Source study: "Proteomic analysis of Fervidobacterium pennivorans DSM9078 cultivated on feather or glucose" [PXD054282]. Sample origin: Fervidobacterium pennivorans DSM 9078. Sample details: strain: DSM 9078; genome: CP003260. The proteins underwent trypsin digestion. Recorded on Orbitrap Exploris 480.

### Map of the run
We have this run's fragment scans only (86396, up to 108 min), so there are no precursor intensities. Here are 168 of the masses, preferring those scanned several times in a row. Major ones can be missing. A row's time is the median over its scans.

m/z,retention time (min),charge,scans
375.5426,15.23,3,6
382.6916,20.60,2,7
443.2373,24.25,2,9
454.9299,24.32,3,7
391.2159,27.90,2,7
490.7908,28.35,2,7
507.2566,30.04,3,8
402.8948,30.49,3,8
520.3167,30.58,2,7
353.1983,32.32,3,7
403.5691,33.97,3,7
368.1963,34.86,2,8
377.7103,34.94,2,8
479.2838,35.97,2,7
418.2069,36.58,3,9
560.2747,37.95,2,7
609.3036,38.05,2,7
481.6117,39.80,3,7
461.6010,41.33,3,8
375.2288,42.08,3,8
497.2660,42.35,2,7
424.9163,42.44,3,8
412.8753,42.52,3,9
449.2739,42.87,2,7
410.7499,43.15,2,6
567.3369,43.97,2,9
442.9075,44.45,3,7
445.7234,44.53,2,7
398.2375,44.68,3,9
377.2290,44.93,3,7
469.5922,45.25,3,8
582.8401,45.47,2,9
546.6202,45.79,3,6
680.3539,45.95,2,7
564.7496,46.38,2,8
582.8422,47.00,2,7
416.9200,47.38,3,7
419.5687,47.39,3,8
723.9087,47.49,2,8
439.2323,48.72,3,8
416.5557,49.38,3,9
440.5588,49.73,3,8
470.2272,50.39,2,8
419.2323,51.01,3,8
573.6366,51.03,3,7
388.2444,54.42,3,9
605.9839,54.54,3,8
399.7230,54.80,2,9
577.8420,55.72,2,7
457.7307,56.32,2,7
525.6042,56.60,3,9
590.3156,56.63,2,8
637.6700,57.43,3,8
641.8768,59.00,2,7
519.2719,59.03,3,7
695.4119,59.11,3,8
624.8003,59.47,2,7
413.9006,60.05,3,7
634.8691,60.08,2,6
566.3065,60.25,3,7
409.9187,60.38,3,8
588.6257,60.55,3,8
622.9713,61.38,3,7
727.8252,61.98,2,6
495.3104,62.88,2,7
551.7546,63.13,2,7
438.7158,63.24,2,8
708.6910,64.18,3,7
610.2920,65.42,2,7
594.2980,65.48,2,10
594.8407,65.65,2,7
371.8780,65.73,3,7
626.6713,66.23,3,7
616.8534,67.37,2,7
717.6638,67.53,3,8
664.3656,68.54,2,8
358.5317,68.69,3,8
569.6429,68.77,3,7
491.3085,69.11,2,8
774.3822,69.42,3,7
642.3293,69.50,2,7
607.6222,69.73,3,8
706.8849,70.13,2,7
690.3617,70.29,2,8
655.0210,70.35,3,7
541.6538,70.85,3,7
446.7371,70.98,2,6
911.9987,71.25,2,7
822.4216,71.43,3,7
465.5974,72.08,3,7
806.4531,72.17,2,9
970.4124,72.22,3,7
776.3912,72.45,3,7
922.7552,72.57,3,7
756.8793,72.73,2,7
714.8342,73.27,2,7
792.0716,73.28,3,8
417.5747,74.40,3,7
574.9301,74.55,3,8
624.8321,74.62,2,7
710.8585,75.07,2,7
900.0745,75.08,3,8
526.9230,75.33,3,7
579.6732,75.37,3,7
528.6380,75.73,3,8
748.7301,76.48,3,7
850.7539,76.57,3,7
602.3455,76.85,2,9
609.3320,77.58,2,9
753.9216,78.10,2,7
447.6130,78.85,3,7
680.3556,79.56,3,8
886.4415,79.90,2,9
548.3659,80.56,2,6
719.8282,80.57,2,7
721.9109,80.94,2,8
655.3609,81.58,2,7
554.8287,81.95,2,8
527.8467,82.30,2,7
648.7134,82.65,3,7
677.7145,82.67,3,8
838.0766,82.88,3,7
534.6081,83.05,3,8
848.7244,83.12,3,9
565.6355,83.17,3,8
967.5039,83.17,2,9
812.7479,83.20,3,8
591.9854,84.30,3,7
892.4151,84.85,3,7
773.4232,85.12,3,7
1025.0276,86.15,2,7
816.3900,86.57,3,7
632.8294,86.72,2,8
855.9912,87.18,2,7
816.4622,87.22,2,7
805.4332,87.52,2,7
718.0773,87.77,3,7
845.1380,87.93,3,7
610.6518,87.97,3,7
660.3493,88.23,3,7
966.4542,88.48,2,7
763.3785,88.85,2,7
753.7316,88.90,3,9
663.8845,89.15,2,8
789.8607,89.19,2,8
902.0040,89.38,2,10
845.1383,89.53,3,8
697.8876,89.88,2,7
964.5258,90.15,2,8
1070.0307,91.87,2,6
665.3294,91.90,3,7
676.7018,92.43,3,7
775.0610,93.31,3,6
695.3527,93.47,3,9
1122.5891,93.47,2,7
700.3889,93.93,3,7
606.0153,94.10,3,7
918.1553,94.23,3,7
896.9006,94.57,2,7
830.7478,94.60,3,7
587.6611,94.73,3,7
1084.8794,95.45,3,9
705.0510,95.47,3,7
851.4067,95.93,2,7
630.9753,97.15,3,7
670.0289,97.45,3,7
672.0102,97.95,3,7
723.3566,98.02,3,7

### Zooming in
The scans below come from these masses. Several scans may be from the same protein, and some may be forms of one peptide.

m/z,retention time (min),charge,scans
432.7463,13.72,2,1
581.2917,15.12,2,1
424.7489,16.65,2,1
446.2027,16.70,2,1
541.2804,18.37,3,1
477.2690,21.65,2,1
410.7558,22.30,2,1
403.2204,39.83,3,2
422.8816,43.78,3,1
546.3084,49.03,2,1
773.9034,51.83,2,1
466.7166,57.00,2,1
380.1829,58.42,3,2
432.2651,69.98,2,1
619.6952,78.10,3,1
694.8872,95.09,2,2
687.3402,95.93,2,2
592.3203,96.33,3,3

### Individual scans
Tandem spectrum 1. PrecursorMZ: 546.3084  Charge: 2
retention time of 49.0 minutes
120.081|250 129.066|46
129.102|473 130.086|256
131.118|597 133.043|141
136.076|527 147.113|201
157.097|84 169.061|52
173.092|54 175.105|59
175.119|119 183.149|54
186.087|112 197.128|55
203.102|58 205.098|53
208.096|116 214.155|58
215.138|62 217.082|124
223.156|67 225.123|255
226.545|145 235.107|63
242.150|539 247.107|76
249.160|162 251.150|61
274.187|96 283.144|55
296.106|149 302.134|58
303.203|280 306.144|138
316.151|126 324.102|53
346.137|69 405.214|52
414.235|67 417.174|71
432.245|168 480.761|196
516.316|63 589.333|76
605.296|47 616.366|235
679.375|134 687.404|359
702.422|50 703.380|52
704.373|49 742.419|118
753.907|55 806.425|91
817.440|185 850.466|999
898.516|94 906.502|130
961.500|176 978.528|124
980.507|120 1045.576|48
Ranked matches:
1) IQYAALEGVK, probability 0.99
From: CRISPR type III-B/RAMP module-associated protein Cmr5 (Ferpe_1533, H9UDK8)
Peak annotations:
120.081|250[unassigned] 129.066|46[unassigned]
129.102|473[y1-H2O] 130.086|256[y1-NH3]
131.118|597[unassigned] 133.043|141[unassigned]
136.076|527[Y immonium] 147.113|201[y1]
157.097|84[int GV] 169.061|52[unassigned]
173.092|54[unassigned] 175.105|59[unassigned]
175.119|119[unassigned] 183.149|54[unassigned]
186.087|112[unassigned] 197.128|55[unassigned]
203.102|58[unassigned] 205.098|53[unassigned]
208.096|116[unassigned] 214.155|58[a2]
215.138|62[unassigned] 217.082|124[unassigned]
223.156|67[unassigned] 225.123|255[b2-NH3]
226.545|145[unassigned] 235.107|63[int YA]
242.150|539[b2] 247.107|76[unassigned]
249.160|162[unassigned] 251.150|61[unassigned]
274.187|96[unassigned] 283.144|55[unassigned]
296.106|149[unassigned] 302.134|58[unassigned]
303.203|280[y3] 306.144|138[int YAA]
316.151|126[unassigned] 324.102|53[unassigned]
346.137|69[unassigned] 405.214|52[b3]
414.235|67[y4-H2O] 417.174|71[unassigned]
432.245|168[y4] 480.761|196[y9-H2O++]
516.316|63[unassigned] 589.333|76[unassigned]
605.296|47[unassigned] 616.366|235[y6]
679.375|134[unassigned] 687.404|359[y7]
702.422|50[unassigned] 703.380|52[unassigned]
704.373|49[unassigned] 742.419|118[unassigned]
753.907|55[unassigned] 806.425|91[unassigned]
817.440|185[unassigned] 850.466|999[y8]
898.516|94[unassigned] 906.502|130[unassigned]
961.500|176[y9-NH3] 978.528|124[y9]
980.507|120[unassigned] 1045.576|48[unassigned]

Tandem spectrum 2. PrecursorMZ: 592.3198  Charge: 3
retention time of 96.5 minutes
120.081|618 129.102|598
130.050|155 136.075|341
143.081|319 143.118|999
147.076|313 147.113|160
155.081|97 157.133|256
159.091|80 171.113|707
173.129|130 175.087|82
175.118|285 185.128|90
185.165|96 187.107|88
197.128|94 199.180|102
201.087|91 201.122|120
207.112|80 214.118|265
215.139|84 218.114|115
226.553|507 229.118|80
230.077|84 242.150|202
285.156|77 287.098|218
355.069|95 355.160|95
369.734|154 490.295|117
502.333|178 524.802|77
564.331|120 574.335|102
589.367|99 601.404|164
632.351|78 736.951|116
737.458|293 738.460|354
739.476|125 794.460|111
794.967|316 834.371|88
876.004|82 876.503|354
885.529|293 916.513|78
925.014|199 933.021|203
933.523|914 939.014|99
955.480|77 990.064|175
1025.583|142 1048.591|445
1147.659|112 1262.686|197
Ranked matches:
1) IGNDLDVYFHVLLTR, probability 0.99
From: Glycosyltransferase (Ferpe_0107, H9U9S6)
Peak annotations:
120.081|618[F immonium] 129.102|598[unassigned]
130.050|155[unassigned] 136.075|341[Y immonium]
143.081|319[unassigned] 143.118|999[a2]
147.076|313[unassigned] 147.113|160[unassigned]
155.081|97[unassigned] 157.133|256[unassigned]
159.091|80[unassigned] 171.113|707[b2]
173.129|130[unassigned] 175.087|82[unassigned]
175.118|285[y1] 185.128|90[unassigned]
185.165|96[unassigned] 187.107|88[unassigned]
197.128|94[unassigned] 199.180|102[unassigned]
201.087|91[unassigned] 201.122|120[unassigned]
207.112|80[unassigned] 214.118|265[unassigned]
215.139|84[unassigned] 218.114|115[unassigned]
226.553|507[unassigned] 229.118|80[unassigned]
230.077|84[unassigned] 242.150|202[unassigned]
285.156|77[b3] 287.098|218[int GND]
355.069|95[unassigned] 355.160|95[unassigned]
369.734|154[y6++] 490.295|117[unassigned]
502.333|178[y4] 524.802|77[y8++]
564.331|120[unassigned] 574.335|102[y9++]
589.367|99[unassigned] 601.404|164[y5]
632.351|78[unassigned] 736.951|116[unassigned]
737.458|293[unassigned] 738.460|354[y6]
739.476|125[unassigned] 794.460|111[unassigned]
794.967|316[unassigned] 834.371|88[unassigned]
876.004|82[unassigned] 876.503|354[unassigned]
885.529|293[y7] 916.513|78[unassigned]
925.014|199[unassigned] 933.021|203[unassigned]
933.523|914[unassigned] 939.014|99[unassigned]
955.480|77[unassigned] 990.064|175[unassigned]
1025.583|142[unassigned] 1048.591|445[y8]
1147.659|112[y9] 1262.686|197[y10]

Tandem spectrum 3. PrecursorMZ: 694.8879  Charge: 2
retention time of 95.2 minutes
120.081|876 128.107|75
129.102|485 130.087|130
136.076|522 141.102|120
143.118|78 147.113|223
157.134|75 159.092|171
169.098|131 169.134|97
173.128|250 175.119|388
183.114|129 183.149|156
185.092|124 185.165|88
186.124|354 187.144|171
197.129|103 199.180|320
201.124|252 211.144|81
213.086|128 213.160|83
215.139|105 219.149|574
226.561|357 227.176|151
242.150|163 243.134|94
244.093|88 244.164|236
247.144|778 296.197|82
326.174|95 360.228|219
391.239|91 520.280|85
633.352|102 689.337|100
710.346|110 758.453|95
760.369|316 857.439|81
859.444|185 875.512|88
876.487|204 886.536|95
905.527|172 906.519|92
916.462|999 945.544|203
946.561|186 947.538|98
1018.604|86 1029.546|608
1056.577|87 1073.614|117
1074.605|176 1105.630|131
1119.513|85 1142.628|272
Ranked matches:
1) FVILGVANVWDR, probability 0.99
From: Glycosyltransferase (Ferpe_0107, H9U9S6)
Peak annotations:
120.081|876[F immonium] 128.107|75[unassigned]
129.102|485[unassigned] 130.087|130[unassigned]
136.076|522[unassigned] 141.102|120[unassigned]
143.118|78[unassigned] 147.113|223[unassigned]
157.134|75[unassigned] 159.092|171[W immonium]
169.098|131[unassigned] 169.134|97[unassigned]
173.128|250[unassigned] 175.119|388[y1]
183.114|129[unassigned] 183.149|156[unassigned]
185.092|124[unassigned] 185.165|88[int VI-CO]
186.124|354[unassigned] 187.144|171[unassigned]
197.129|103[unassigned] 199.180|320[int IL-CO]
201.124|252[unassigned] 211.144|81[unassigned]
213.086|128[unassigned] 213.160|83[int VI]
215.139|105[unassigned] 219.149|574[a2]
226.561|357[unassigned] 227.176|151[int IL]
242.150|163[unassigned] 243.134|94[unassigned]
244.093|88[unassigned] 244.164|236[unassigned]
247.144|778[b2] 296.197|82[unassigned]
326.174|95[unassigned] 360.228|219[b3]
391.239|91[unassigned] 520.280|85[unassigned]
633.352|102[unassigned] 689.337|100[y5]
710.346|110[unassigned] 758.453|95[unassigned]
760.369|316[y6] 857.439|81[unassigned]
859.444|185[y7] 875.512|88[unassigned]
876.487|204[unassigned] 886.536|95[unassigned]
905.527|172[unassigned] 906.519|92[unassigned]
916.462|999[y8] 945.544|203[unassigned]
946.561|186[unassigned] 947.538|98[unassigned]
1018.604|86[unassigned] 1029.546|608[y9]
1056.577|87[unassigned] 1073.614|117[unassigned]
1074.605|176[unassigned] 1105.630|131[unassigned]
1119.513|85[unassigned] 1142.628|272[y10]

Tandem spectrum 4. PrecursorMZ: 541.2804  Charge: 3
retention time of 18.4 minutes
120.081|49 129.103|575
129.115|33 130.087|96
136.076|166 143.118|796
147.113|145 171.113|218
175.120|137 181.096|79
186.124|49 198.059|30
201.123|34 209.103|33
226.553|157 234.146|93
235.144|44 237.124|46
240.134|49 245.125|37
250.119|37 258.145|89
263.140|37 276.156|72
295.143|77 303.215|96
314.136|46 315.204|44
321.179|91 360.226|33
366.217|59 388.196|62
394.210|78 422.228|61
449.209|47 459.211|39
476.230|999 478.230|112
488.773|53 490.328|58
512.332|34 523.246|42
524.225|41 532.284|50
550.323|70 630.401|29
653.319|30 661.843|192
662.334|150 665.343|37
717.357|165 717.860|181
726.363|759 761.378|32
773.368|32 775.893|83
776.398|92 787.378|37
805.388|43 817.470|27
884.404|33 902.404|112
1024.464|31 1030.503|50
Ranked matches:
1) AVEC(cam)VREIDKTSSK, probability 0.99
From: CRISPR type III-B/RAMP module-associated protein Cmr5 (Ferpe_1533, H9UDK8)
Peak annotations:
120.081|49[unassigned] 129.103|575[y1-H2O]
129.115|33[R immonium] 130.087|96[y1-NH3]
136.076|166[unassigned] 143.118|796[a2]
147.113|145[y1] 171.113|218[b2]
175.120|137[unassigned] 181.096|79[unassigned]
186.124|49[unassigned] 198.059|30[unassigned]
201.123|34[unassigned] 209.103|33[unassigned]
226.553|157[unassigned] 234.146|93[y2]
235.144|44[unassigned] 237.124|46[unassigned]
240.134|49[unassigned] 245.125|37[unassigned]
250.119|37[unassigned] 258.145|89[unassigned]
263.140|37[unassigned] 276.156|72[unassigned]
295.143|77[unassigned] 303.215|96[unassigned]
314.136|46[unassigned] 315.204|44[unassigned]
321.179|91[y3] 360.226|33[unassigned]
366.217|59[unassigned] 388.196|62[unassigned]
394.210|78[unassigned] 422.228|61[y4]
449.209|47[unassigned] 459.211|39[unassigned]
476.230|999[unassigned] 478.230|112[unassigned]
488.773|53[unassigned] 490.328|58[unassigned]
512.332|34[unassigned] 523.246|42[unassigned]
524.225|41[unassigned] 532.284|50[y9++]
550.323|70[y5] 630.401|29[unassigned]
653.319|30[y11-NH3++] 661.843|192[y11++]
662.334|150[unassigned] 665.343|37[y6]
717.357|165[y12-H2O++] 717.860|181[y12-NH3++]
726.363|759[y12++] 761.378|32[unassigned]
773.368|32[unassigned] 775.893|83[y13++]
776.398|92[y13++ isotope] 787.378|37[unassigned]
805.388|43[unassigned] 817.470|27[unassigned]
884.404|33[unassigned] 902.404|112[unassigned]
1024.464|31[unassigned] 1030.503|50[unassigned]

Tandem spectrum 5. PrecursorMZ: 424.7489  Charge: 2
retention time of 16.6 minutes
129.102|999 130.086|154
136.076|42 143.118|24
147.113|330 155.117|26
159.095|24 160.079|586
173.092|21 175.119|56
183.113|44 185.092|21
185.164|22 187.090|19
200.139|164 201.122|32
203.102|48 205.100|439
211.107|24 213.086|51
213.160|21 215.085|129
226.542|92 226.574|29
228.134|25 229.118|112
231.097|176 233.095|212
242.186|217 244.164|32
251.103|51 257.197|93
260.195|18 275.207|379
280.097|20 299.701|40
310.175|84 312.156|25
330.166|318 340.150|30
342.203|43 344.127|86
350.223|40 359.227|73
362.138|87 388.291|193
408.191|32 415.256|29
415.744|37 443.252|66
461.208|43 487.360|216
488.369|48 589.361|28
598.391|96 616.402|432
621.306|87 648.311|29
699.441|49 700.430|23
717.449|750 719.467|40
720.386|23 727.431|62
Ranked matches:
1) MTEVIKK, probability 0.99
From: CRISPR type III-B/RAMP module-associated protein Cmr5 (Ferpe_1533, H9UDK8)
Peak annotations:
129.102|999[y1-H2O] 130.086|154[y1-NH3]
136.076|42[unassigned] 143.118|24[unassigned]
147.113|330[y1] 155.117|26[unassigned]
159.095|24[unassigned] 160.079|586[unassigned]
173.092|21[unassigned] 175.119|56[unassigned]
183.113|44[unassigned] 185.092|21[unassigned]
185.164|22[int VI-CO] 187.090|19[unassigned]
200.139|164[unassigned] 201.122|32[int EV-CO]
203.102|48[int TE-CO] 205.100|439[a2]
211.107|24[int EV-H2O] 213.086|51[int TE-H2O]
213.160|21[int VI] 215.085|129[b2-H2O]
226.542|92[unassigned] 226.574|29[unassigned]
228.134|25[unassigned] 229.118|112[int EV]
231.097|176[int TE] 233.095|212[b2]
242.186|217[int IK] 244.164|32[unassigned]
251.103|51[unassigned] 257.197|93[y2-H2O]
260.195|18[unassigned] 275.207|379[y2]
280.097|20[unassigned] 299.701|40[y5-H2O++]
310.175|84[unassigned] 312.156|25[int TEV-H2O]
330.166|318[int TEV] 340.150|30[unassigned]
342.203|43[int EVI] 344.127|86[b3-H2O]
350.223|40[y6-H2O++] 359.227|73[y6++]
362.138|87[b3] 388.291|193[y3]
408.191|32[unassigned] 415.256|29[unassigned]
415.744|37[precursor-H2O++] 443.252|66[int TEVI]
461.208|43[b4] 487.360|216[y4]
488.369|48[unassigned] 589.361|28[unassigned]
598.391|96[y5-H2O] 616.402|432[y5]
621.306|87[unassigned] 648.311|29[unassigned]
699.441|49[y6-H2O] 700.430|23[unassigned]
717.449|750[y6] 719.467|40[unassigned]
720.386|23[unassigned] 727.431|62[unassigned]

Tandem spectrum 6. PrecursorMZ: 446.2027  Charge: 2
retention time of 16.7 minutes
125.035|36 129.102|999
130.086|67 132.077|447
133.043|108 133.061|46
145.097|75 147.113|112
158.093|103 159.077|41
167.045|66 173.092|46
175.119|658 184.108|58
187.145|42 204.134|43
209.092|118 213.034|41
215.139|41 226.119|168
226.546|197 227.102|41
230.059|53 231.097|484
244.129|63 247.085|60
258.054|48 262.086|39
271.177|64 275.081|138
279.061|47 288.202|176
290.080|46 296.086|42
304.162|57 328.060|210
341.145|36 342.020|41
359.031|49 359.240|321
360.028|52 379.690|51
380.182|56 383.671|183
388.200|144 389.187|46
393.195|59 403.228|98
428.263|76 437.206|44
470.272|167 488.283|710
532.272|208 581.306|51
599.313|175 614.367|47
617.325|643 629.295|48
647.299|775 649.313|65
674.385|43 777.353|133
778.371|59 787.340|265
Ranked matches:
1) NC(cam)EEAIR, probability 0.99
From: Glycosyltransferase (Ferpe_0107, H9U9S6)
Peak annotations:
125.035|36[unassigned] 129.102|999[unassigned]
130.086|67[unassigned] 132.077|447[unassigned]
133.043|108[C(cam) immonium] 133.061|46[unassigned]
145.097|75[unassigned] 147.113|112[unassigned]
158.093|103[y1-NH3] 159.077|41[unassigned]
167.045|66[unassigned] 173.092|46[unassigned]
175.119|658[y1] 184.108|58[unassigned]
187.145|42[unassigned] 204.134|43[unassigned]
209.092|118[unassigned] 213.034|41[unassigned]
215.139|41[unassigned] 226.119|168[unassigned]
226.546|197[unassigned] 227.102|41[unassigned]
230.059|53[unassigned] 231.097|484[unassigned]
244.129|63[unassigned] 247.085|60[a2]
258.054|48[b2-NH3] 262.086|39[unassigned]
271.177|64[y2-NH3] 275.081|138[b2]
279.061|47[unassigned] 288.202|176[y2]
290.080|46[unassigned] 296.086|42[unassigned]
304.162|57[unassigned] 328.060|210[unassigned]
341.145|36[unassigned] 342.020|41[unassigned]
359.031|49[unassigned] 359.240|321[y3]
360.028|52[unassigned] 379.690|51[unassigned]
380.182|56[unassigned] 383.671|183[unassigned]
388.200|144[unassigned] 389.187|46[unassigned]
393.195|59[unassigned] 403.228|98[unassigned]
428.263|76[unassigned] 437.206|44[unassigned]
470.272|167[y4-H2O] 488.283|710[y4]
532.272|208[unassigned] 581.306|51[unassigned]
599.313|175[y5-H2O] 614.367|47[unassigned]
617.325|643[y5] 629.295|48[unassigned]
647.299|775[unassigned] 649.313|65[unassigned]
674.385|43[unassigned] 777.353|133[y6]
778.371|59[unassigned] 787.340|265[unassigned]

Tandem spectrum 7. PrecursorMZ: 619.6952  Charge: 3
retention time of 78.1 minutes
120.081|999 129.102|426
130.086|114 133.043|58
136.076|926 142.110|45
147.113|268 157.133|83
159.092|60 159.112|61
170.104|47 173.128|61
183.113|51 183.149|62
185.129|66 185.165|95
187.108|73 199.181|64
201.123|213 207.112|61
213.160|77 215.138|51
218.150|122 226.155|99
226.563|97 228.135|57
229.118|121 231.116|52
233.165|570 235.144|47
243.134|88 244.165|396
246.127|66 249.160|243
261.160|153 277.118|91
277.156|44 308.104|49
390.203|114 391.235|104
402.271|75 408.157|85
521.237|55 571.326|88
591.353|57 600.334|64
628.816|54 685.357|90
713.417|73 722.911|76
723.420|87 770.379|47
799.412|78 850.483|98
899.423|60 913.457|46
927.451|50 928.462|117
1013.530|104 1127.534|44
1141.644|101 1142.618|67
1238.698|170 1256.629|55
Ranked matches: unidentified
Part of the spectrum fits: FIEVLNEYHLEINPK/3 at m/z 620.00, with y1 147.11, y2 244.17, b2 261.16, b3 390.20, y5 600.33, y6 713.42, y7 850.48, y10 1256.63

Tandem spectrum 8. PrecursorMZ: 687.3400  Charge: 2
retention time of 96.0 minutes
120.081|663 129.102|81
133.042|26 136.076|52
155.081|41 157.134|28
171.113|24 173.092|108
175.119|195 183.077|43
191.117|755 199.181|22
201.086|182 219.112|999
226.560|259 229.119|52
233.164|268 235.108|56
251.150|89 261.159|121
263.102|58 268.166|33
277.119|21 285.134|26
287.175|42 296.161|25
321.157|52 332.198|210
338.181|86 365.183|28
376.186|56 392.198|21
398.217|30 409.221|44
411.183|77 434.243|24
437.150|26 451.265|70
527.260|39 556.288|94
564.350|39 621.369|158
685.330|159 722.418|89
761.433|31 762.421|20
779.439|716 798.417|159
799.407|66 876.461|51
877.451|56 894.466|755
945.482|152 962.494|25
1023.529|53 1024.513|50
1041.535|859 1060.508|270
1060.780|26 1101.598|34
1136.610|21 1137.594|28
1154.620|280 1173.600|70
Ranked matches: unidentified
Part of the spectrum fits: AFLFDGTGLLYR/2 at m/z 686.87, with y1 175.12, b2 219.11, b3 332.20, y2 338.18, y3 451.27, y4 564.35, y5 621.37, y6 722.42, y7 779.44, y8 894.47, y9 1041.54, y10 1154.62

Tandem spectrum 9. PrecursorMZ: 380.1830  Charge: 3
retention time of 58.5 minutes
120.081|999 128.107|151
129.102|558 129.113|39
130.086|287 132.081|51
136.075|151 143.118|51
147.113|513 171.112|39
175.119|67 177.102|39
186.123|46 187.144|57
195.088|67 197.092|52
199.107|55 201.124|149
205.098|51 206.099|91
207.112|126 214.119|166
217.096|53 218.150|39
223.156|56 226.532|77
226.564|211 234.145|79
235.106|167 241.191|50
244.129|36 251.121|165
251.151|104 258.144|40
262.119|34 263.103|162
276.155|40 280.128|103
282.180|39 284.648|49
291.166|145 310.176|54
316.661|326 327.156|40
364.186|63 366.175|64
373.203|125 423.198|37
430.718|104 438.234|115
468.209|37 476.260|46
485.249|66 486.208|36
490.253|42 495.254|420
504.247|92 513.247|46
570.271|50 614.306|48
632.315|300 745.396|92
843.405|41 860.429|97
Ranked matches:
1) MFDLHGFGSK, probability 0.99
From: Glycosyltransferase (Ferpe_0107, H9U9S6)
Peak annotations:
120.081|999[F immonium] 128.107|151[unassigned]
129.102|558[y1-H2O] 129.113|39[unassigned]
130.086|287[y1-NH3] 132.081|51[unassigned]
136.075|151[unassigned] 143.118|51[unassigned]
147.113|513[y1] 171.112|39[unassigned]
175.119|67[unassigned] 177.102|39[int GF-CO]
186.123|46[unassigned] 187.144|57[unassigned]
195.088|67[int HG] 197.092|52[unassigned]
199.107|55[unassigned] 201.124|149[unassigned]
205.098|51[int GF] 206.099|91[unassigned]
207.112|126[unassigned] 214.119|166[unassigned]
217.096|53[unassigned] 218.150|39[unassigned]
223.156|56[int LH-CO] 226.532|77[unassigned]
226.564|211[unassigned] 234.145|79[y2]
235.106|167[int FD-CO] 241.191|50[unassigned]
244.129|36[unassigned] 251.121|165[a2]
251.151|104[int LH] 258.144|40[unassigned]
262.119|34[int GFG] 263.103|162[int FD]
276.155|40[unassigned] 280.128|103[unassigned]
282.180|39[unassigned] 284.648|49[unassigned]
291.166|145[y3] 310.176|54[unassigned]
316.661|326[y6++] 327.156|40[unassigned]
364.186|63[unassigned] 366.175|64[int DLH]
373.203|125[y7++] 423.198|37[int DLHG]
430.718|104[y8++] 438.234|115[y4]
468.209|37[unassigned] 476.260|46[unassigned]
485.249|66[unassigned] 486.208|36[unassigned]
490.253|42[unassigned] 495.254|420[y5]
504.247|92[y9++] 513.247|46[int FDLH]
570.271|50[unassigned] 614.306|48[y6-H2O]
632.315|300[y6] 745.396|92[y7]
843.405|41[y8-NH3] 860.429|97[y8]

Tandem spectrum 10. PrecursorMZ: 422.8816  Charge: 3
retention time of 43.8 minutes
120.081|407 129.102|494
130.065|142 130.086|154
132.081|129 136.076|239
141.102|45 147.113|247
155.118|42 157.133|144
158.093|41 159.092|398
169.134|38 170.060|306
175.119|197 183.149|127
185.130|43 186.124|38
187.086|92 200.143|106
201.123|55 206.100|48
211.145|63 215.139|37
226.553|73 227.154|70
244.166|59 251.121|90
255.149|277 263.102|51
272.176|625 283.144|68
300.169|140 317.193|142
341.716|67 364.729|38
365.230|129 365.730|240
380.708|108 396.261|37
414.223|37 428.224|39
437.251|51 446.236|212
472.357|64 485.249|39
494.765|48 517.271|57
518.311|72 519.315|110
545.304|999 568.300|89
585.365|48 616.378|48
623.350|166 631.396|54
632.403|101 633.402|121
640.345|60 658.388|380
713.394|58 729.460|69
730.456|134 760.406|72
Against scan 9, the neutral mass is about 128.10 Da heavier. Recurring here: scan 9's y1. Shifted by that mass, divided by the ion's charge: that scan's y5 to 623.35 (y6 here), y6 to 760.41 (y7 here), y6++ to 380.71 (y7++ here), y7++ to 437.25 (y8++ here), y8++ to 494.77 (y9++ here).
Ranked matches:
1) MFDLHGFGSKK, probability 0.99
From: Glycosyltransferase (Ferpe_0107, H9U9S6)
Peak annotations:
120.081|407[F immonium] 129.102|494[y1-H2O]
130.065|142[unassigned] 130.086|154[y1-NH3]
132.081|129[unassigned] 136.076|239[unassigned]
141.102|45[unassigned] 147.113|247[y1]
155.118|42[unassigned] 157.133|144[unassigned]
158.093|41[unassigned] 159.092|398[unassigned]
169.134|38[unassigned] 170.060|306[unassigned]
175.119|197[unassigned] 183.149|127[unassigned]
185.130|43[unassigned] 186.124|38[unassigned]
187.086|92[unassigned] 200.143|106[unassigned]
201.123|55[unassigned] 206.100|48[unassigned]
211.145|63[unassigned] 215.139|37[unassigned]
226.553|73[unassigned] 227.154|70[unassigned]
244.166|59[unassigned] 251.121|90[a2]
255.149|277[unassigned] 263.102|51[unassigned]
272.176|625[unassigned] 283.144|68[unassigned]
300.169|140[unassigned] 317.193|142[unassigned]
341.716|67[unassigned] 364.729|38[unassigned]
365.230|129[unassigned] 365.730|240[unassigned]
380.708|108[y7++] 396.261|37[unassigned]
414.223|37[unassigned] 428.224|39[unassigned]
437.251|51[y8++] 446.236|212[unassigned]
472.357|64[unassigned] 485.249|39[unassigned]
494.765|48[y9++] 517.271|57[unassigned]
518.311|72[unassigned] 519.315|110[unassigned]
545.304|999[unassigned] 568.300|89[y10++]
585.365|48[unassigned] 616.378|48[unassigned]
623.350|166[y6] 631.396|54[unassigned]
632.403|101[unassigned] 633.402|121[unassigned]
640.345|60[unassigned] 658.388|380[unassigned]
713.394|58[unassigned] 729.460|69[unassigned]
730.456|134[unassigned] 760.406|72[y7]
Likely also present: WIVEAAR/2 at m/z 422.74, with y1 175.12, b2 300.17, y3 317.19, y4 446.24, y5 545.30, y6 658.39

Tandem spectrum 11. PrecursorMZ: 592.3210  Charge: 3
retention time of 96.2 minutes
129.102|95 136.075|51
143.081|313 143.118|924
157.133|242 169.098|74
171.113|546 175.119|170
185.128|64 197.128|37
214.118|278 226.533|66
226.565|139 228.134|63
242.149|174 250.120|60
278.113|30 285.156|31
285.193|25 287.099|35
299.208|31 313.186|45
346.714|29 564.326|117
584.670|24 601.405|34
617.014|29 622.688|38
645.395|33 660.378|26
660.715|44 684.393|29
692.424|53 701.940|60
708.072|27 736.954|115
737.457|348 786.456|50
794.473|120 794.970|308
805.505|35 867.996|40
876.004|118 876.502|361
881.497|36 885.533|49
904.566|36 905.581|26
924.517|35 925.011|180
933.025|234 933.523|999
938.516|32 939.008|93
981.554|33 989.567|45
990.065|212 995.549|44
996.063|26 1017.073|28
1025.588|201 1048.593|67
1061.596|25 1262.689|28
The same precursor as scan 2 and at about the same time. The peaks in common include that scan's b2, b3, y1, y5, y7, y8 and y10.
Ranked matches:
1) IGNDLDVYFHVLLTR, probability 0.99
From: Glycosyltransferase (Ferpe_0107, H9U9S6)
Peak annotations:
129.102|95[unassigned] 136.075|51[Y immonium]
143.081|313[unassigned] 143.118|924[a2]
157.133|242[unassigned] 169.098|74[unassigned]
171.113|546[b2] 175.119|170[y1]
185.128|64[unassigned] 197.128|37[unassigned]
214.118|278[unassigned] 226.533|66[unassigned]
226.565|139[unassigned] 228.134|63[unassigned]
242.149|174[unassigned] 250.120|60[unassigned]
278.113|30[unassigned] 285.156|31[b3]
285.193|25[unassigned] 287.099|35[int GND]
299.208|31[unassigned] 313.186|45[unassigned]
346.714|29[unassigned] 564.326|117[unassigned]
584.670|24[unassigned] 601.405|34[y5]
617.014|29[unassigned] 622.688|38[unassigned]
645.395|33[unassigned] 660.378|26[unassigned]
660.715|44[unassigned] 684.393|29[unassigned]
692.424|53[unassigned] 701.940|60[unassigned]
708.072|27[unassigned] 736.954|115[unassigned]
737.457|348[unassigned] 786.456|50[unassigned]
794.473|120[unassigned] 794.970|308[unassigned]
805.505|35[unassigned] 867.996|40[unassigned]
876.004|118[unassigned] 876.502|361[unassigned]
881.497|36[unassigned] 885.533|49[y7]
904.566|36[unassigned] 905.581|26[unassigned]
924.517|35[unassigned] 925.011|180[unassigned]
933.025|234[unassigned] 933.523|999[unassigned]
938.516|32[unassigned] 939.008|93[unassigned]
981.554|33[unassigned] 989.567|45[unassigned]
990.065|212[unassigned] 995.549|44[unassigned]
996.063|26[unassigned] 1017.073|28[unassigned]
1025.588|201[unassigned] 1048.593|67[y8]
1061.596|25[unassigned] 1262.689|28[y10]

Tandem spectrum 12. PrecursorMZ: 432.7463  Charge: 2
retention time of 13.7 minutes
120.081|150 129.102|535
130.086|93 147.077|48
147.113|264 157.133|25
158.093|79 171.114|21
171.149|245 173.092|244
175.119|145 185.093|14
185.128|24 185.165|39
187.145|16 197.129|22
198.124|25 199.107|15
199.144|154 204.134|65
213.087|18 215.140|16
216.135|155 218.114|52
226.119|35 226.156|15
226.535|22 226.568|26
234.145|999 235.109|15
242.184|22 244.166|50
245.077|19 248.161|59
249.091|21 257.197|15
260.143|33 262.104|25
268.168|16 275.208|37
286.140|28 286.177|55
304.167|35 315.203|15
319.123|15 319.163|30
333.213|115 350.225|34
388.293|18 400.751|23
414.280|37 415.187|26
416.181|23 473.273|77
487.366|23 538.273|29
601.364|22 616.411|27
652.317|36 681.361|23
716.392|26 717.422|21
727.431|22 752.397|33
Relative to scan 5, this peptide measures about 15.99 Da heavier. Shared peaks include scan 5's y1, y2, y3 and y4. Moved by the same mass: that scan's b2 to 249.09.
Ranked matches:
1) M(ox)TEVIKK, probability 0.90
From: CRISPR type III-B/RAMP module-associated protein Cmr5 (Ferpe_1533, H9UDK8)
Peak annotations:
120.081|150[unassigned] 129.102|535[y1-H2O]
130.086|93[y1-NH3] 147.077|48[unassigned]
147.113|264[y1] 157.133|25[unassigned]
158.093|79[unassigned] 171.114|21[unassigned]
171.149|245[unassigned] 173.092|244[unassigned]
175.119|145[unassigned] 185.093|14[b2-CH4SO]
185.128|24[unassigned] 185.165|39[unassigned]
187.145|16[unassigned] 197.129|22[unassigned]
198.124|25[unassigned] 199.107|15[unassigned]
199.144|154[unassigned] 204.134|65[unassigned]
213.087|18[unassigned] 215.140|16[unassigned]
216.135|155[unassigned] 218.114|52[unassigned]
226.119|35[unassigned] 226.156|15[unassigned]
226.535|22[unassigned] 226.568|26[unassigned]
234.145|999[unassigned] 235.109|15[unassigned]
242.184|22[unassigned] 244.166|50[unassigned]
245.077|19[unassigned] 248.161|59[unassigned]
249.091|21[b2] 257.197|15[y2-H2O]
260.143|33[unassigned] 262.104|25[unassigned]
268.168|16[unassigned] 275.208|37[y2]
286.140|28[unassigned] 286.177|55[unassigned]
304.167|35[unassigned] 315.203|15[unassigned]
319.123|15[unassigned] 319.163|30[unassigned]
333.213|115[unassigned] 350.225|34[y6-H2O++]
388.293|18[y3] 400.751|23[precursor-CH4SO++]
414.280|37[unassigned] 415.187|26[unassigned]
416.181|23[unassigned] 473.273|77[unassigned]
487.366|23[y4] 538.273|29[unassigned]
601.364|22[unassigned] 616.411|27[unassigned]
652.317|36[unassigned] 681.361|23[unassigned]
716.392|26[unassigned] 717.422|21[unassigned]
727.431|22[unassigned] 752.397|33[unassigned]

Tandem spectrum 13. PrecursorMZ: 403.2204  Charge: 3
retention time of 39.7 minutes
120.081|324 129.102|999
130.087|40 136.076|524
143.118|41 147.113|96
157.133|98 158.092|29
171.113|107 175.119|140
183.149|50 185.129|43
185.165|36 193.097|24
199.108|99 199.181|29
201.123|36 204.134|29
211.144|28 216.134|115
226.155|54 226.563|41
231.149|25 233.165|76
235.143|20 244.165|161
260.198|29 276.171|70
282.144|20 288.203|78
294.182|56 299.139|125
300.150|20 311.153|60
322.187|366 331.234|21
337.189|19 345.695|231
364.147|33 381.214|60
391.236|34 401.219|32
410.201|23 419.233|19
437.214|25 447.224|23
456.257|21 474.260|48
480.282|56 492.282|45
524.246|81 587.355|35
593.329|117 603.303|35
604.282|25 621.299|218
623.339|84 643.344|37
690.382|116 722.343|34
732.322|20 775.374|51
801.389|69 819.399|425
Ranked matches:
1) IFKPTPSDFR, probability 0.99
From: Glycosyltransferase (Ferpe_0107, H9U9S6)
Peak annotations:
120.081|324[F immonium] 129.102|999[unassigned]
130.087|40[unassigned] 136.076|524[unassigned]
143.118|41[unassigned] 147.113|96[unassigned]
157.133|98[unassigned] 158.092|29[y1-NH3]
171.113|107[unassigned] 175.119|140[y1]
183.149|50[unassigned] 185.129|43[unassigned]
185.165|36[unassigned] 193.097|24[unassigned]
199.108|99[unassigned] 199.181|29[unassigned]
201.123|36[unassigned] 204.134|29[unassigned]
211.144|28[unassigned] 216.134|115[unassigned]
226.155|54[unassigned] 226.563|41[unassigned]
231.149|25[unassigned] 233.165|76[a2]
235.143|20[b4-NH3++] 244.165|161[unassigned]
260.198|29[unassigned] 276.171|70[unassigned]
282.144|20[unassigned] 288.203|78[unassigned]
294.182|56[b5++] 299.139|125[unassigned]
300.150|20[unassigned] 311.153|60[y5++]
322.187|366[y2] 331.234|21[unassigned]
337.189|19[unassigned] 345.695|231[unassigned]
364.147|33[unassigned] 381.214|60[unassigned]
391.236|34[unassigned] 401.219|32[unassigned]
410.201|23[y7++] 419.233|19[unassigned]
437.214|25[y3] 447.224|23[unassigned]
456.257|21[unassigned] 474.260|48[unassigned]
480.282|56[unassigned] 492.282|45[unassigned]
524.246|81[y4] 587.355|35[b5]
593.329|117[unassigned] 603.303|35[unassigned]
604.282|25[unassigned] 621.299|218[y5]
623.339|84[unassigned] 643.344|37[unassigned]
690.382|116[unassigned] 722.343|34[y6]
732.322|20[unassigned] 775.374|51[unassigned]
801.389|69[y7-H2O] 819.399|425[y7]

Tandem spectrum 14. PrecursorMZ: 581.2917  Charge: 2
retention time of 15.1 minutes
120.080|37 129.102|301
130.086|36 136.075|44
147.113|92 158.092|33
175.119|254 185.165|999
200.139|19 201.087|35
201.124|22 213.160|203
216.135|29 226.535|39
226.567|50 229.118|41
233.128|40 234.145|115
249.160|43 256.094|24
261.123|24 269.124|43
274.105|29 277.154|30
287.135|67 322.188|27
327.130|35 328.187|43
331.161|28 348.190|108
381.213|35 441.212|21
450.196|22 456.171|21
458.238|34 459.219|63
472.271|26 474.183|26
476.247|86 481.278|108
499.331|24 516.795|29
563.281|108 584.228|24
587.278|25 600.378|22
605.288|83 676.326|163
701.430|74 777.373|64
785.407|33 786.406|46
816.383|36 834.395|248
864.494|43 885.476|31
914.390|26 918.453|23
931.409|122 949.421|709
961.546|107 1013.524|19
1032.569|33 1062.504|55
Ranked matches:
1) VIDGTAEQNSK, probability 0.99
From: CRISPR type III-B/RAMP module-associated protein Cmr5 (Ferpe_1533, H9UDK8)
Peak annotations:
120.080|37[unassigned] 129.102|301[y1-H2O]
130.086|36[y1-NH3] 136.075|44[unassigned]
147.113|92[y1] 158.092|33[unassigned]
175.119|254[unassigned] 185.165|999[a2]
200.139|19[unassigned] 201.087|35[int AE]
201.124|22[int ID-CO] 213.160|203[b2]
216.135|29[y2-H2O] 226.535|39[unassigned]
226.567|50[unassigned] 229.118|41[int ID]
233.128|40[unassigned] 234.145|115[y2]
249.160|43[unassigned] 256.094|24[int DGT-H2O]
261.123|24[unassigned] 269.124|43[unassigned]
274.105|29[int DGT] 277.154|30[unassigned]
287.135|67[unassigned] 322.188|27[unassigned]
327.130|35[unassigned] 328.187|43[b3]
331.161|28[y3-NH3] 348.190|108[y3]
381.213|35[unassigned] 441.212|21[unassigned]
450.196|22[unassigned] 456.171|21[unassigned]
458.238|34[y4-H2O] 459.219|63[y4-NH3]
472.271|26[unassigned] 474.183|26[unassigned]
476.247|86[y4] 481.278|108[unassigned]
499.331|24[unassigned] 516.795|29[unassigned]
563.281|108[unassigned] 584.228|24[unassigned]
587.278|25[y5-H2O] 600.378|22[unassigned]
605.288|83[y5] 676.326|163[y6]
701.430|74[unassigned] 777.373|64[y7]
785.407|33[unassigned] 786.406|46[unassigned]
816.383|36[y8-H2O] 834.395|248[y8]
864.494|43[unassigned] 885.476|31[unassigned]
914.390|26[unassigned] 918.453|23[unassigned]
931.409|122[y9-H2O] 949.421|709[y9]
961.546|107[unassigned] 1013.524|19[unassigned]
1032.569|33[unassigned] 1062.504|55[y10]

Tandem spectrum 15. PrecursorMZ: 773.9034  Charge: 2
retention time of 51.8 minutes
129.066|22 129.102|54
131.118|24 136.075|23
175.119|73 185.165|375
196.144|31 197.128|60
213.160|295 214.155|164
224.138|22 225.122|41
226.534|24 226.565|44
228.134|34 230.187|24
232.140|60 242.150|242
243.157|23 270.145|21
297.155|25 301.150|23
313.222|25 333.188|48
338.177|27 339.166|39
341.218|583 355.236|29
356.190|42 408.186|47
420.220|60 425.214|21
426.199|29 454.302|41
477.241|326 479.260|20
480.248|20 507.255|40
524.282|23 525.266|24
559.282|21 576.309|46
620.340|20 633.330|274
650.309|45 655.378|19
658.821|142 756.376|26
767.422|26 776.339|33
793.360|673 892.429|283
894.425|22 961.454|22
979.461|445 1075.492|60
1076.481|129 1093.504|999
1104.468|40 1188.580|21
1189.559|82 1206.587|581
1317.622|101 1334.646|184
Ranked matches:
1) VLQINSVC(cam)GVGSTGR, probability 0.99
From: Glycosyltransferase (Ferpe_0107, H9U9S6)
Peak annotations:
129.066|22[unassigned] 129.102|54[unassigned]
131.118|24[unassigned] 136.075|23[unassigned]
175.119|73[y1] 185.165|375[a2]
196.144|31[unassigned] 197.128|60[unassigned]
213.160|295[b2] 214.155|164[int LQ-CO]
224.138|22[unassigned] 225.122|41[unassigned]
226.534|24[unassigned] 226.565|44[unassigned]
228.134|34[int IN] 230.187|24[unassigned]
232.140|60[y2] 242.150|242[int LQ]
243.157|23[unassigned] 270.145|21[unassigned]
297.155|25[unassigned] 301.150|23[int NSV]
313.222|25[a3] 333.188|48[y3]
338.177|27[unassigned] 339.166|39[unassigned]
341.218|583[b3] 355.236|29[int LQI]
356.190|42[int QIN] 408.186|47[unassigned]
420.220|60[y4] 425.214|21[unassigned]
426.199|29[unassigned] 454.302|41[b4]
477.241|326[y5] 479.260|20[unassigned]
480.248|20[unassigned] 507.255|40[unassigned]
524.282|23[unassigned] 525.266|24[unassigned]
559.282|21[y6-NH3] 576.309|46[y6]
620.340|20[unassigned] 633.330|274[y7]
650.309|45[unassigned] 655.378|19[b6]
658.821|142[y13-H2O++] 756.376|26[unassigned]
767.422|26[unassigned] 776.339|33[y8-NH3]
793.360|673[y8] 892.429|283[y9]
894.425|22[unassigned] 961.454|22[y10-H2O]
979.461|445[y10] 1075.492|60[y11-H2O]
1076.481|129[y11-NH3] 1093.504|999[y11]
1104.468|40[unassigned] 1188.580|21[y12-H2O]
1189.559|82[y12-NH3] 1206.587|581[y12]
1317.622|101[y13-NH3] 1334.646|184[y13]

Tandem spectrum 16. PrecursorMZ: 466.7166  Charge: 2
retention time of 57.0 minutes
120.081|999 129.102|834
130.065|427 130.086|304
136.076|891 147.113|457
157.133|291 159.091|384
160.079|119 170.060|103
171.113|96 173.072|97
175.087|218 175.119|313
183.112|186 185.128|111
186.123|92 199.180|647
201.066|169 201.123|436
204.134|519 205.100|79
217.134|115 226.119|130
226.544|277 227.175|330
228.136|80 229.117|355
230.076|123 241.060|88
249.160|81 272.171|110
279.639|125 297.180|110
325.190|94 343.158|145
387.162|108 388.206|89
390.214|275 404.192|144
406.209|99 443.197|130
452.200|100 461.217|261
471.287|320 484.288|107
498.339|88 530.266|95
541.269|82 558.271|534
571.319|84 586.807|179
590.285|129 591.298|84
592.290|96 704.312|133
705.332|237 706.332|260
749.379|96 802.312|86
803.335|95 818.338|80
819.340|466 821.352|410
Ranked matches: none found

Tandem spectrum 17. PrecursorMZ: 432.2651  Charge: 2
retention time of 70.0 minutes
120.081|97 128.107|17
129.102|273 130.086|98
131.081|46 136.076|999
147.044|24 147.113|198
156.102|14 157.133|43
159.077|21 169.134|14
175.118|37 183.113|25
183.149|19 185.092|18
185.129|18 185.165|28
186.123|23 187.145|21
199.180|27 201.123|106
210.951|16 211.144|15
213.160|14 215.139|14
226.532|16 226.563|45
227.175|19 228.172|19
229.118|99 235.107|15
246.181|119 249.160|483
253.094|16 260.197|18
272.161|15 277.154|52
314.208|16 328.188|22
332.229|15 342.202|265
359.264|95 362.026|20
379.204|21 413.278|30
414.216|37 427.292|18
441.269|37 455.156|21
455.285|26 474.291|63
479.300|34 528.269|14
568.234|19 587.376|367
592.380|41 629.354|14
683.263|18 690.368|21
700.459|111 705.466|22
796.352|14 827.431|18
Ranked matches:
1) YILDLVK, probability 0.99
From: Glycosyltransferase (Ferpe_0107, H9U9S6)
Peak annotations:
120.081|97[unassigned] 128.107|17[unassigned]
129.102|273[y1-H2O] 130.086|98[y1-NH3]
131.081|46[unassigned] 136.076|999[Y immonium]
147.044|24[unassigned] 147.113|198[y1]
156.102|14[unassigned] 157.133|43[unassigned]
159.077|21[unassigned] 169.134|14[unassigned]
175.118|37[unassigned] 183.113|25[unassigned]
183.149|19[unassigned] 185.092|18[unassigned]
185.129|18[unassigned] 185.165|28[int LV-CO]
186.123|23[unassigned] 187.145|21[unassigned]
199.180|27[int IL-CO] 201.123|106[int LD-CO]
210.951|16[unassigned] 211.144|15[unassigned]
213.160|14[int LV] 215.139|14[unassigned]
226.532|16[unassigned] 226.563|45[unassigned]
227.175|19[int IL] 228.172|19[y2-H2O]
229.118|99[int LD] 235.107|15[unassigned]
246.181|119[y2] 249.160|483[a2]
253.094|16[unassigned] 260.197|18[unassigned]
272.161|15[unassigned] 277.154|52[b2]
314.208|16[unassigned] 328.188|22[int DLV]
332.229|15[unassigned] 342.202|265[int ILD]
359.264|95[y3] 362.026|20[unassigned]
379.204|21[unassigned] 413.278|30[unassigned]
414.216|37[unassigned] 427.292|18[unassigned]
441.269|37[int LDLV] 455.156|21[unassigned]
455.285|26[int ILDL] 474.291|63[y4]
479.300|34[unassigned] 528.269|14[unassigned]
568.234|19[unassigned] 587.376|367[y5]
592.380|41[unassigned] 629.354|14[unassigned]
683.263|18[unassigned] 690.368|21[unassigned]
700.459|111[y6] 705.466|22[unassigned]
796.352|14[unassigned] 827.431|18[unassigned]

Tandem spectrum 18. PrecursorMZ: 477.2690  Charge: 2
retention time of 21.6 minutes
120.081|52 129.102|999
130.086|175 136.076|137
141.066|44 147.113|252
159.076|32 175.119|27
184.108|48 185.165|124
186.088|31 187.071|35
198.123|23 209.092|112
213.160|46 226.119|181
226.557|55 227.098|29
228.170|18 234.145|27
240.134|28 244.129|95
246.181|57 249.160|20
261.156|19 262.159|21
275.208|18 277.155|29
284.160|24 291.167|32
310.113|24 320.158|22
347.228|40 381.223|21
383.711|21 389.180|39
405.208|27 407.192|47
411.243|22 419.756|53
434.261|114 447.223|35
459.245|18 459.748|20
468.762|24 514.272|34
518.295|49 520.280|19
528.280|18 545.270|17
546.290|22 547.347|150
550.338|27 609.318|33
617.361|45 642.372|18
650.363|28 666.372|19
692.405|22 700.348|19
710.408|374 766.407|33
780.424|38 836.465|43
Ranked matches:
1) DKYLSTVK, probability 0.99
From: CRISPR type III-B/RAMP module-associated protein Cmr5 (Ferpe_1533, H9UDK8)
Peak annotations:
120.081|52[unassigned] 129.102|999[y1-H2O]
130.086|175[y1-NH3] 136.076|137[Y immonium]
141.066|44[unassigned] 147.113|252[y1]
159.076|32[unassigned] 175.119|27[unassigned]
184.108|48[unassigned] 185.165|124[unassigned]
186.088|31[unassigned] 187.071|35[unassigned]
198.123|23[unassigned] 209.092|112[unassigned]
213.160|46[unassigned] 226.119|181[b2-H2O]
226.557|55[unassigned] 227.098|29[unassigned]
228.170|18[y2-H2O] 234.145|27[unassigned]
240.134|28[unassigned] 244.129|95[b2]
246.181|57[y2] 249.160|20[int YL-CO]
261.156|19[unassigned] 262.159|21[unassigned]
275.208|18[unassigned] 277.155|29[int YL]
284.160|24[unassigned] 291.167|32[unassigned]
310.113|24[unassigned] 320.158|22[unassigned]
347.228|40[y3] 381.223|21[unassigned]
383.711|21[unassigned] 389.180|39[b3-H2O]
405.208|27[unassigned] 407.192|47[b3]
411.243|22[y7-NH3++] 419.756|53[y7++]
434.261|114[y4] 447.223|35[unassigned]
459.245|18[unassigned] 459.748|20[unassigned]
468.762|24[unassigned] 514.272|34[unassigned]
518.295|49[unassigned] 520.280|19[b4]
528.280|18[unassigned] 545.270|17[unassigned]
546.290|22[unassigned] 547.347|150[y5]
550.338|27[unassigned] 609.318|33[unassigned]
617.361|45[unassigned] 642.372|18[unassigned]
650.363|28[unassigned] 666.372|19[unassigned]
692.405|22[y6-H2O] 700.348|19[unassigned]
710.408|374[y6] 766.407|33[unassigned]
780.424|38[unassigned] 836.465|43[unassigned]

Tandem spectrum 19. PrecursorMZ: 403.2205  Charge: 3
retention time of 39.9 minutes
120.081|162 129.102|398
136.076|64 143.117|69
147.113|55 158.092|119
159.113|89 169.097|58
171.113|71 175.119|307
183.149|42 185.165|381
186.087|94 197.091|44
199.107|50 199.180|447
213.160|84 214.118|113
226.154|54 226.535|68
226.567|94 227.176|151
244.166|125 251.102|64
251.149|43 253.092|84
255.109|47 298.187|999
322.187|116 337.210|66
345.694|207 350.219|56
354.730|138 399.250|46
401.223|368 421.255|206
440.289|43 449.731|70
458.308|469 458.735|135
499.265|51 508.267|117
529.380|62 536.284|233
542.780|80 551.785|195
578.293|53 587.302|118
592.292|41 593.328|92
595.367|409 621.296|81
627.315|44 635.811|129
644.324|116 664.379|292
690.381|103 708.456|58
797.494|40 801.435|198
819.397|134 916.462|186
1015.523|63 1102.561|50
Same precursor as scan 13 and at about the same time. The peaks in common include scan 13's y1, y2, y5 and y7.
Ranked matches:
1) IFKPTPSDFR, probability 0.65
From: Glycosyltransferase (Ferpe_0107, H9U9S6), if the peptide is right
Peak annotations:
120.081|162[F immonium] 129.102|398[unassigned]
136.076|64[unassigned] 143.117|69[unassigned]
147.113|55[unassigned] 158.092|119[y1-NH3]
159.113|89[unassigned] 169.097|58[unassigned]
171.113|71[unassigned] 175.119|307[y1]
183.149|42[unassigned] 185.165|381[unassigned]
186.087|94[unassigned] 197.091|44[unassigned]
199.107|50[unassigned] 199.180|447[unassigned]
213.160|84[unassigned] 214.118|113[unassigned]
226.154|54[unassigned] 226.535|68[unassigned]
226.567|94[unassigned] 227.176|151[unassigned]
244.166|125[unassigned] 251.102|64[unassigned]
251.149|43[unassigned] 253.092|84[unassigned]
255.109|47[unassigned] 298.187|999[unassigned]
322.187|116[y2] 337.210|66[unassigned]
345.694|207[unassigned] 350.219|56[unassigned]
354.730|138[unassigned] 399.250|46[unassigned]
401.223|368[unassigned] 421.255|206[unassigned]
440.289|43[unassigned] 449.731|70[unassigned]
458.308|469[unassigned] 458.735|135[unassigned]
499.265|51[unassigned] 508.267|117[b9-H2O++]
529.380|62[unassigned] 536.284|233[unassigned]
542.780|80[unassigned] 551.785|195[unassigned]
578.293|53[unassigned] 587.302|118[unassigned]
592.292|41[unassigned] 593.328|92[unassigned]
595.367|409[unassigned] 621.296|81[y5]
627.315|44[unassigned] 635.811|129[unassigned]
644.324|116[unassigned] 664.379|292[unassigned]
690.381|103[unassigned] 708.456|58[unassigned]
797.494|40[unassigned] 801.435|198[unassigned]
819.397|134[y7] 916.462|186[unassigned]
1015.523|63[b9-H2O] 1102.561|50[unassigned]

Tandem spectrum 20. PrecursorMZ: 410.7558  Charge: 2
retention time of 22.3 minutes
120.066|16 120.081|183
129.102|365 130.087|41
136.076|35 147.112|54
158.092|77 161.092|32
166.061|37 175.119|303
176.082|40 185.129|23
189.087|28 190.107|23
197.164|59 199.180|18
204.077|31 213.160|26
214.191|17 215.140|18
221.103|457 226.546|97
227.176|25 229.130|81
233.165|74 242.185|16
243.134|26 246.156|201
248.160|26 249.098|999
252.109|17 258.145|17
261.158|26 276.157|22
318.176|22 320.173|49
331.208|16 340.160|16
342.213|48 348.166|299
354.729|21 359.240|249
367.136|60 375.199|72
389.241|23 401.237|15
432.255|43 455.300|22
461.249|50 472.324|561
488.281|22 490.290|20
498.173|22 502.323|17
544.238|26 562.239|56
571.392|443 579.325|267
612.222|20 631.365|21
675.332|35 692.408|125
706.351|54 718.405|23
Ranked matches:
1) KIFTGVR, probability 0.98
From: Glycosyltransferase (Ferpe_0107, H9U9S6)
Peak annotations:
120.066|16[unassigned] 120.081|183[F immonium]
129.102|365[unassigned] 130.087|41[unassigned]
136.076|35[unassigned] 147.112|54[unassigned]
158.092|77[y1-NH3] 161.092|32[unassigned]
166.061|37[unassigned] 175.119|303[y1]
176.082|40[unassigned] 185.129|23[unassigned]
189.087|28[unassigned] 190.107|23[unassigned]
197.164|59[unassigned] 199.180|18[unassigned]
204.077|31[unassigned] 213.160|26[unassigned]
214.191|17[a2] 215.140|18[unassigned]
221.103|457[unassigned] 226.546|97[unassigned]
227.176|25[unassigned] 229.130|81[unassigned]
233.165|74[unassigned] 242.185|16[b2]
243.134|26[unassigned] 246.156|201[unassigned]
248.160|26[unassigned] 249.098|999[unassigned]
252.109|17[unassigned] 258.145|17[unassigned]
261.158|26[unassigned] 276.157|22[unassigned]
318.176|22[unassigned] 320.173|49[unassigned]
331.208|16[y3] 340.160|16[unassigned]
342.213|48[unassigned] 348.166|299[unassigned]
354.729|21[unassigned] 359.240|249[unassigned]
367.136|60[unassigned] 375.199|72[unassigned]
389.241|23[unassigned] 401.237|15[unassigned]
432.255|43[y4] 455.300|22[unassigned]
461.249|50[unassigned] 472.324|561[unassigned]
488.281|22[unassigned] 490.290|20[unassigned]
498.173|22[unassigned] 502.323|17[unassigned]
544.238|26[unassigned] 562.239|56[unassigned]
571.392|443[unassigned] 579.325|267[y5]
612.222|20[unassigned] 631.365|21[unassigned]
675.332|35[unassigned] 692.408|125[y6]
706.351|54[unassigned] 718.405|23[unassigned]

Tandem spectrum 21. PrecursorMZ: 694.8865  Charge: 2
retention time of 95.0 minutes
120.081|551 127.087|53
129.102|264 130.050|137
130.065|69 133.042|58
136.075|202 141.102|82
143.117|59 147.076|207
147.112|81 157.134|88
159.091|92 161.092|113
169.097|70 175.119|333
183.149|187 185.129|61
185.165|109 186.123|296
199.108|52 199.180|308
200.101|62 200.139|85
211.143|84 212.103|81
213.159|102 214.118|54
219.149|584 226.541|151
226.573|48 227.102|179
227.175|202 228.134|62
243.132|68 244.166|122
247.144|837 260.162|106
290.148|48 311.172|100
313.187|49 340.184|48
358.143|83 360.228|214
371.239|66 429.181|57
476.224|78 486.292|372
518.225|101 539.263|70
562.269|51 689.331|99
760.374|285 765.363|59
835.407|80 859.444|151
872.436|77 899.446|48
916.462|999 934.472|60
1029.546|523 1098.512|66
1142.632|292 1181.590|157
Same precursor as scan 3 and at about the same time. Shared peaks include scan 3's b3, y1, y5, y6, y7, y8, y9 and y10.
Ranked matches:
1) FVILGVANVWDR, probability 0.99
From: Glycosyltransferase (Ferpe_0107, H9U9S6)
Peak annotations:
120.081|551[F immonium] 127.087|53[unassigned]
129.102|264[unassigned] 130.050|137[unassigned]
130.065|69[unassigned] 133.042|58[unassigned]
136.075|202[unassigned] 141.102|82[unassigned]
143.117|59[unassigned] 147.076|207[unassigned]
147.112|81[unassigned] 157.134|88[unassigned]
159.091|92[W immonium] 161.092|113[unassigned]
169.097|70[unassigned] 175.119|333[y1]
183.149|187[unassigned] 185.129|61[unassigned]
185.165|109[int VI-CO] 186.123|296[int NV-CO]
199.108|52[unassigned] 199.180|308[int IL-CO]
200.101|62[unassigned] 200.139|85[unassigned]
211.143|84[unassigned] 212.103|81[unassigned]
213.159|102[int VI] 214.118|54[int NV]
219.149|584[a2] 226.541|151[unassigned]
226.573|48[unassigned] 227.102|179[unassigned]
227.175|202[int IL] 228.134|62[int GVA]
243.132|68[unassigned] 244.166|122[unassigned]
247.144|837[b2] 260.162|106[unassigned]
290.148|48[y2] 311.172|100[unassigned]
313.187|49[unassigned] 340.184|48[unassigned]
358.143|83[unassigned] 360.228|214[b3]
371.239|66[unassigned] 429.181|57[unassigned]
476.224|78[y3] 486.292|372[unassigned]
518.225|101[unassigned] 539.263|70[unassigned]
562.269|51[unassigned] 689.331|99[y5]
760.374|285[y6] 765.363|59[unassigned]
835.407|80[unassigned] 859.444|151[y7]
872.436|77[unassigned] 899.446|48[unassigned]
916.462|999[y8] 934.472|60[unassigned]
1029.546|523[y9] 1098.512|66[unassigned]
1142.632|292[y10] 1181.590|157[unassigned]

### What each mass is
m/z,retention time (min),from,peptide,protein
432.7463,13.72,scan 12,M(ox)TEVIKK,CRISPR type III-B/RAMP module-associated protein Cmr5 (H9UDK8)
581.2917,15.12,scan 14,VIDGTAEQNSK,CRISPR type III-B/RAMP module-associated protein Cmr5 (H9UDK8)
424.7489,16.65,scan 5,MTEVIKK,CRISPR type III-B/RAMP module-associated protein Cmr5 (H9UDK8)
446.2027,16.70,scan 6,NC(cam)EEAIR,Glycosyltransferase (H9U9S6)
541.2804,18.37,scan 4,AVEC(cam)VREIDKTSSK,CRISPR type III-B/RAMP module-associated protein Cmr5 (H9UDK8)
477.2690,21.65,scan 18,DKYLSTVK,CRISPR type III-B/RAMP module-associated protein Cmr5 (H9UDK8)
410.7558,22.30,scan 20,KIFTGVR,Glycosyltransferase (H9U9S6)
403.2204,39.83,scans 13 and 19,IFKPTPSDFR,Glycosyltransferase (H9U9S6)
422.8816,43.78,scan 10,MFDLHGFGSKK,Glycosyltransferase (H9U9S6)
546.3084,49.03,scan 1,IQYAALEGVK,CRISPR type III-B/RAMP module-associated protein Cmr5 (H9UDK8)
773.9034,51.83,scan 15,VLQINSVC(cam)GVGSTGR,Glycosyltransferase (H9U9S6)
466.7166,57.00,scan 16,unassigned,-
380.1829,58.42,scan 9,MFDLHGFGSK,Glycosyltransferase (H9U9S6)
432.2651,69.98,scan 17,YILDLVK,Glycosyltransferase (H9U9S6)
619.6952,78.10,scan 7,unassigned,-
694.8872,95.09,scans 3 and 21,FVILGVANVWDR,Glycosyltransferase (H9U9S6)
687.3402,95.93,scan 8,unassigned,-
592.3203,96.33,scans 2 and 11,IGNDLDVYFHVLLTR,Glycosyltransferase (H9U9S6)

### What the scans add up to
- Scans 1, 4, 5, 12, 14 and 18: 5 peptides of CRISPR type III-B/RAMP module-associated protein Cmr5 (Ferpe_1533, H9UDK8). These scans cover residues 1-21, 25-32, 79-89 and 93-102 of its 126 residues.
- Scans 2, 3, 6, 9, 10, 11, 13, 15, 17, 20 and 21: 9 peptides of Glycosyltransferase (Ferpe_0107, H9U9S6). These scans cover residues 3-17, 44-76, 175-181, 217-226, 235-246 and 356-362 of its 409 residues. Scan 19 may belong here too.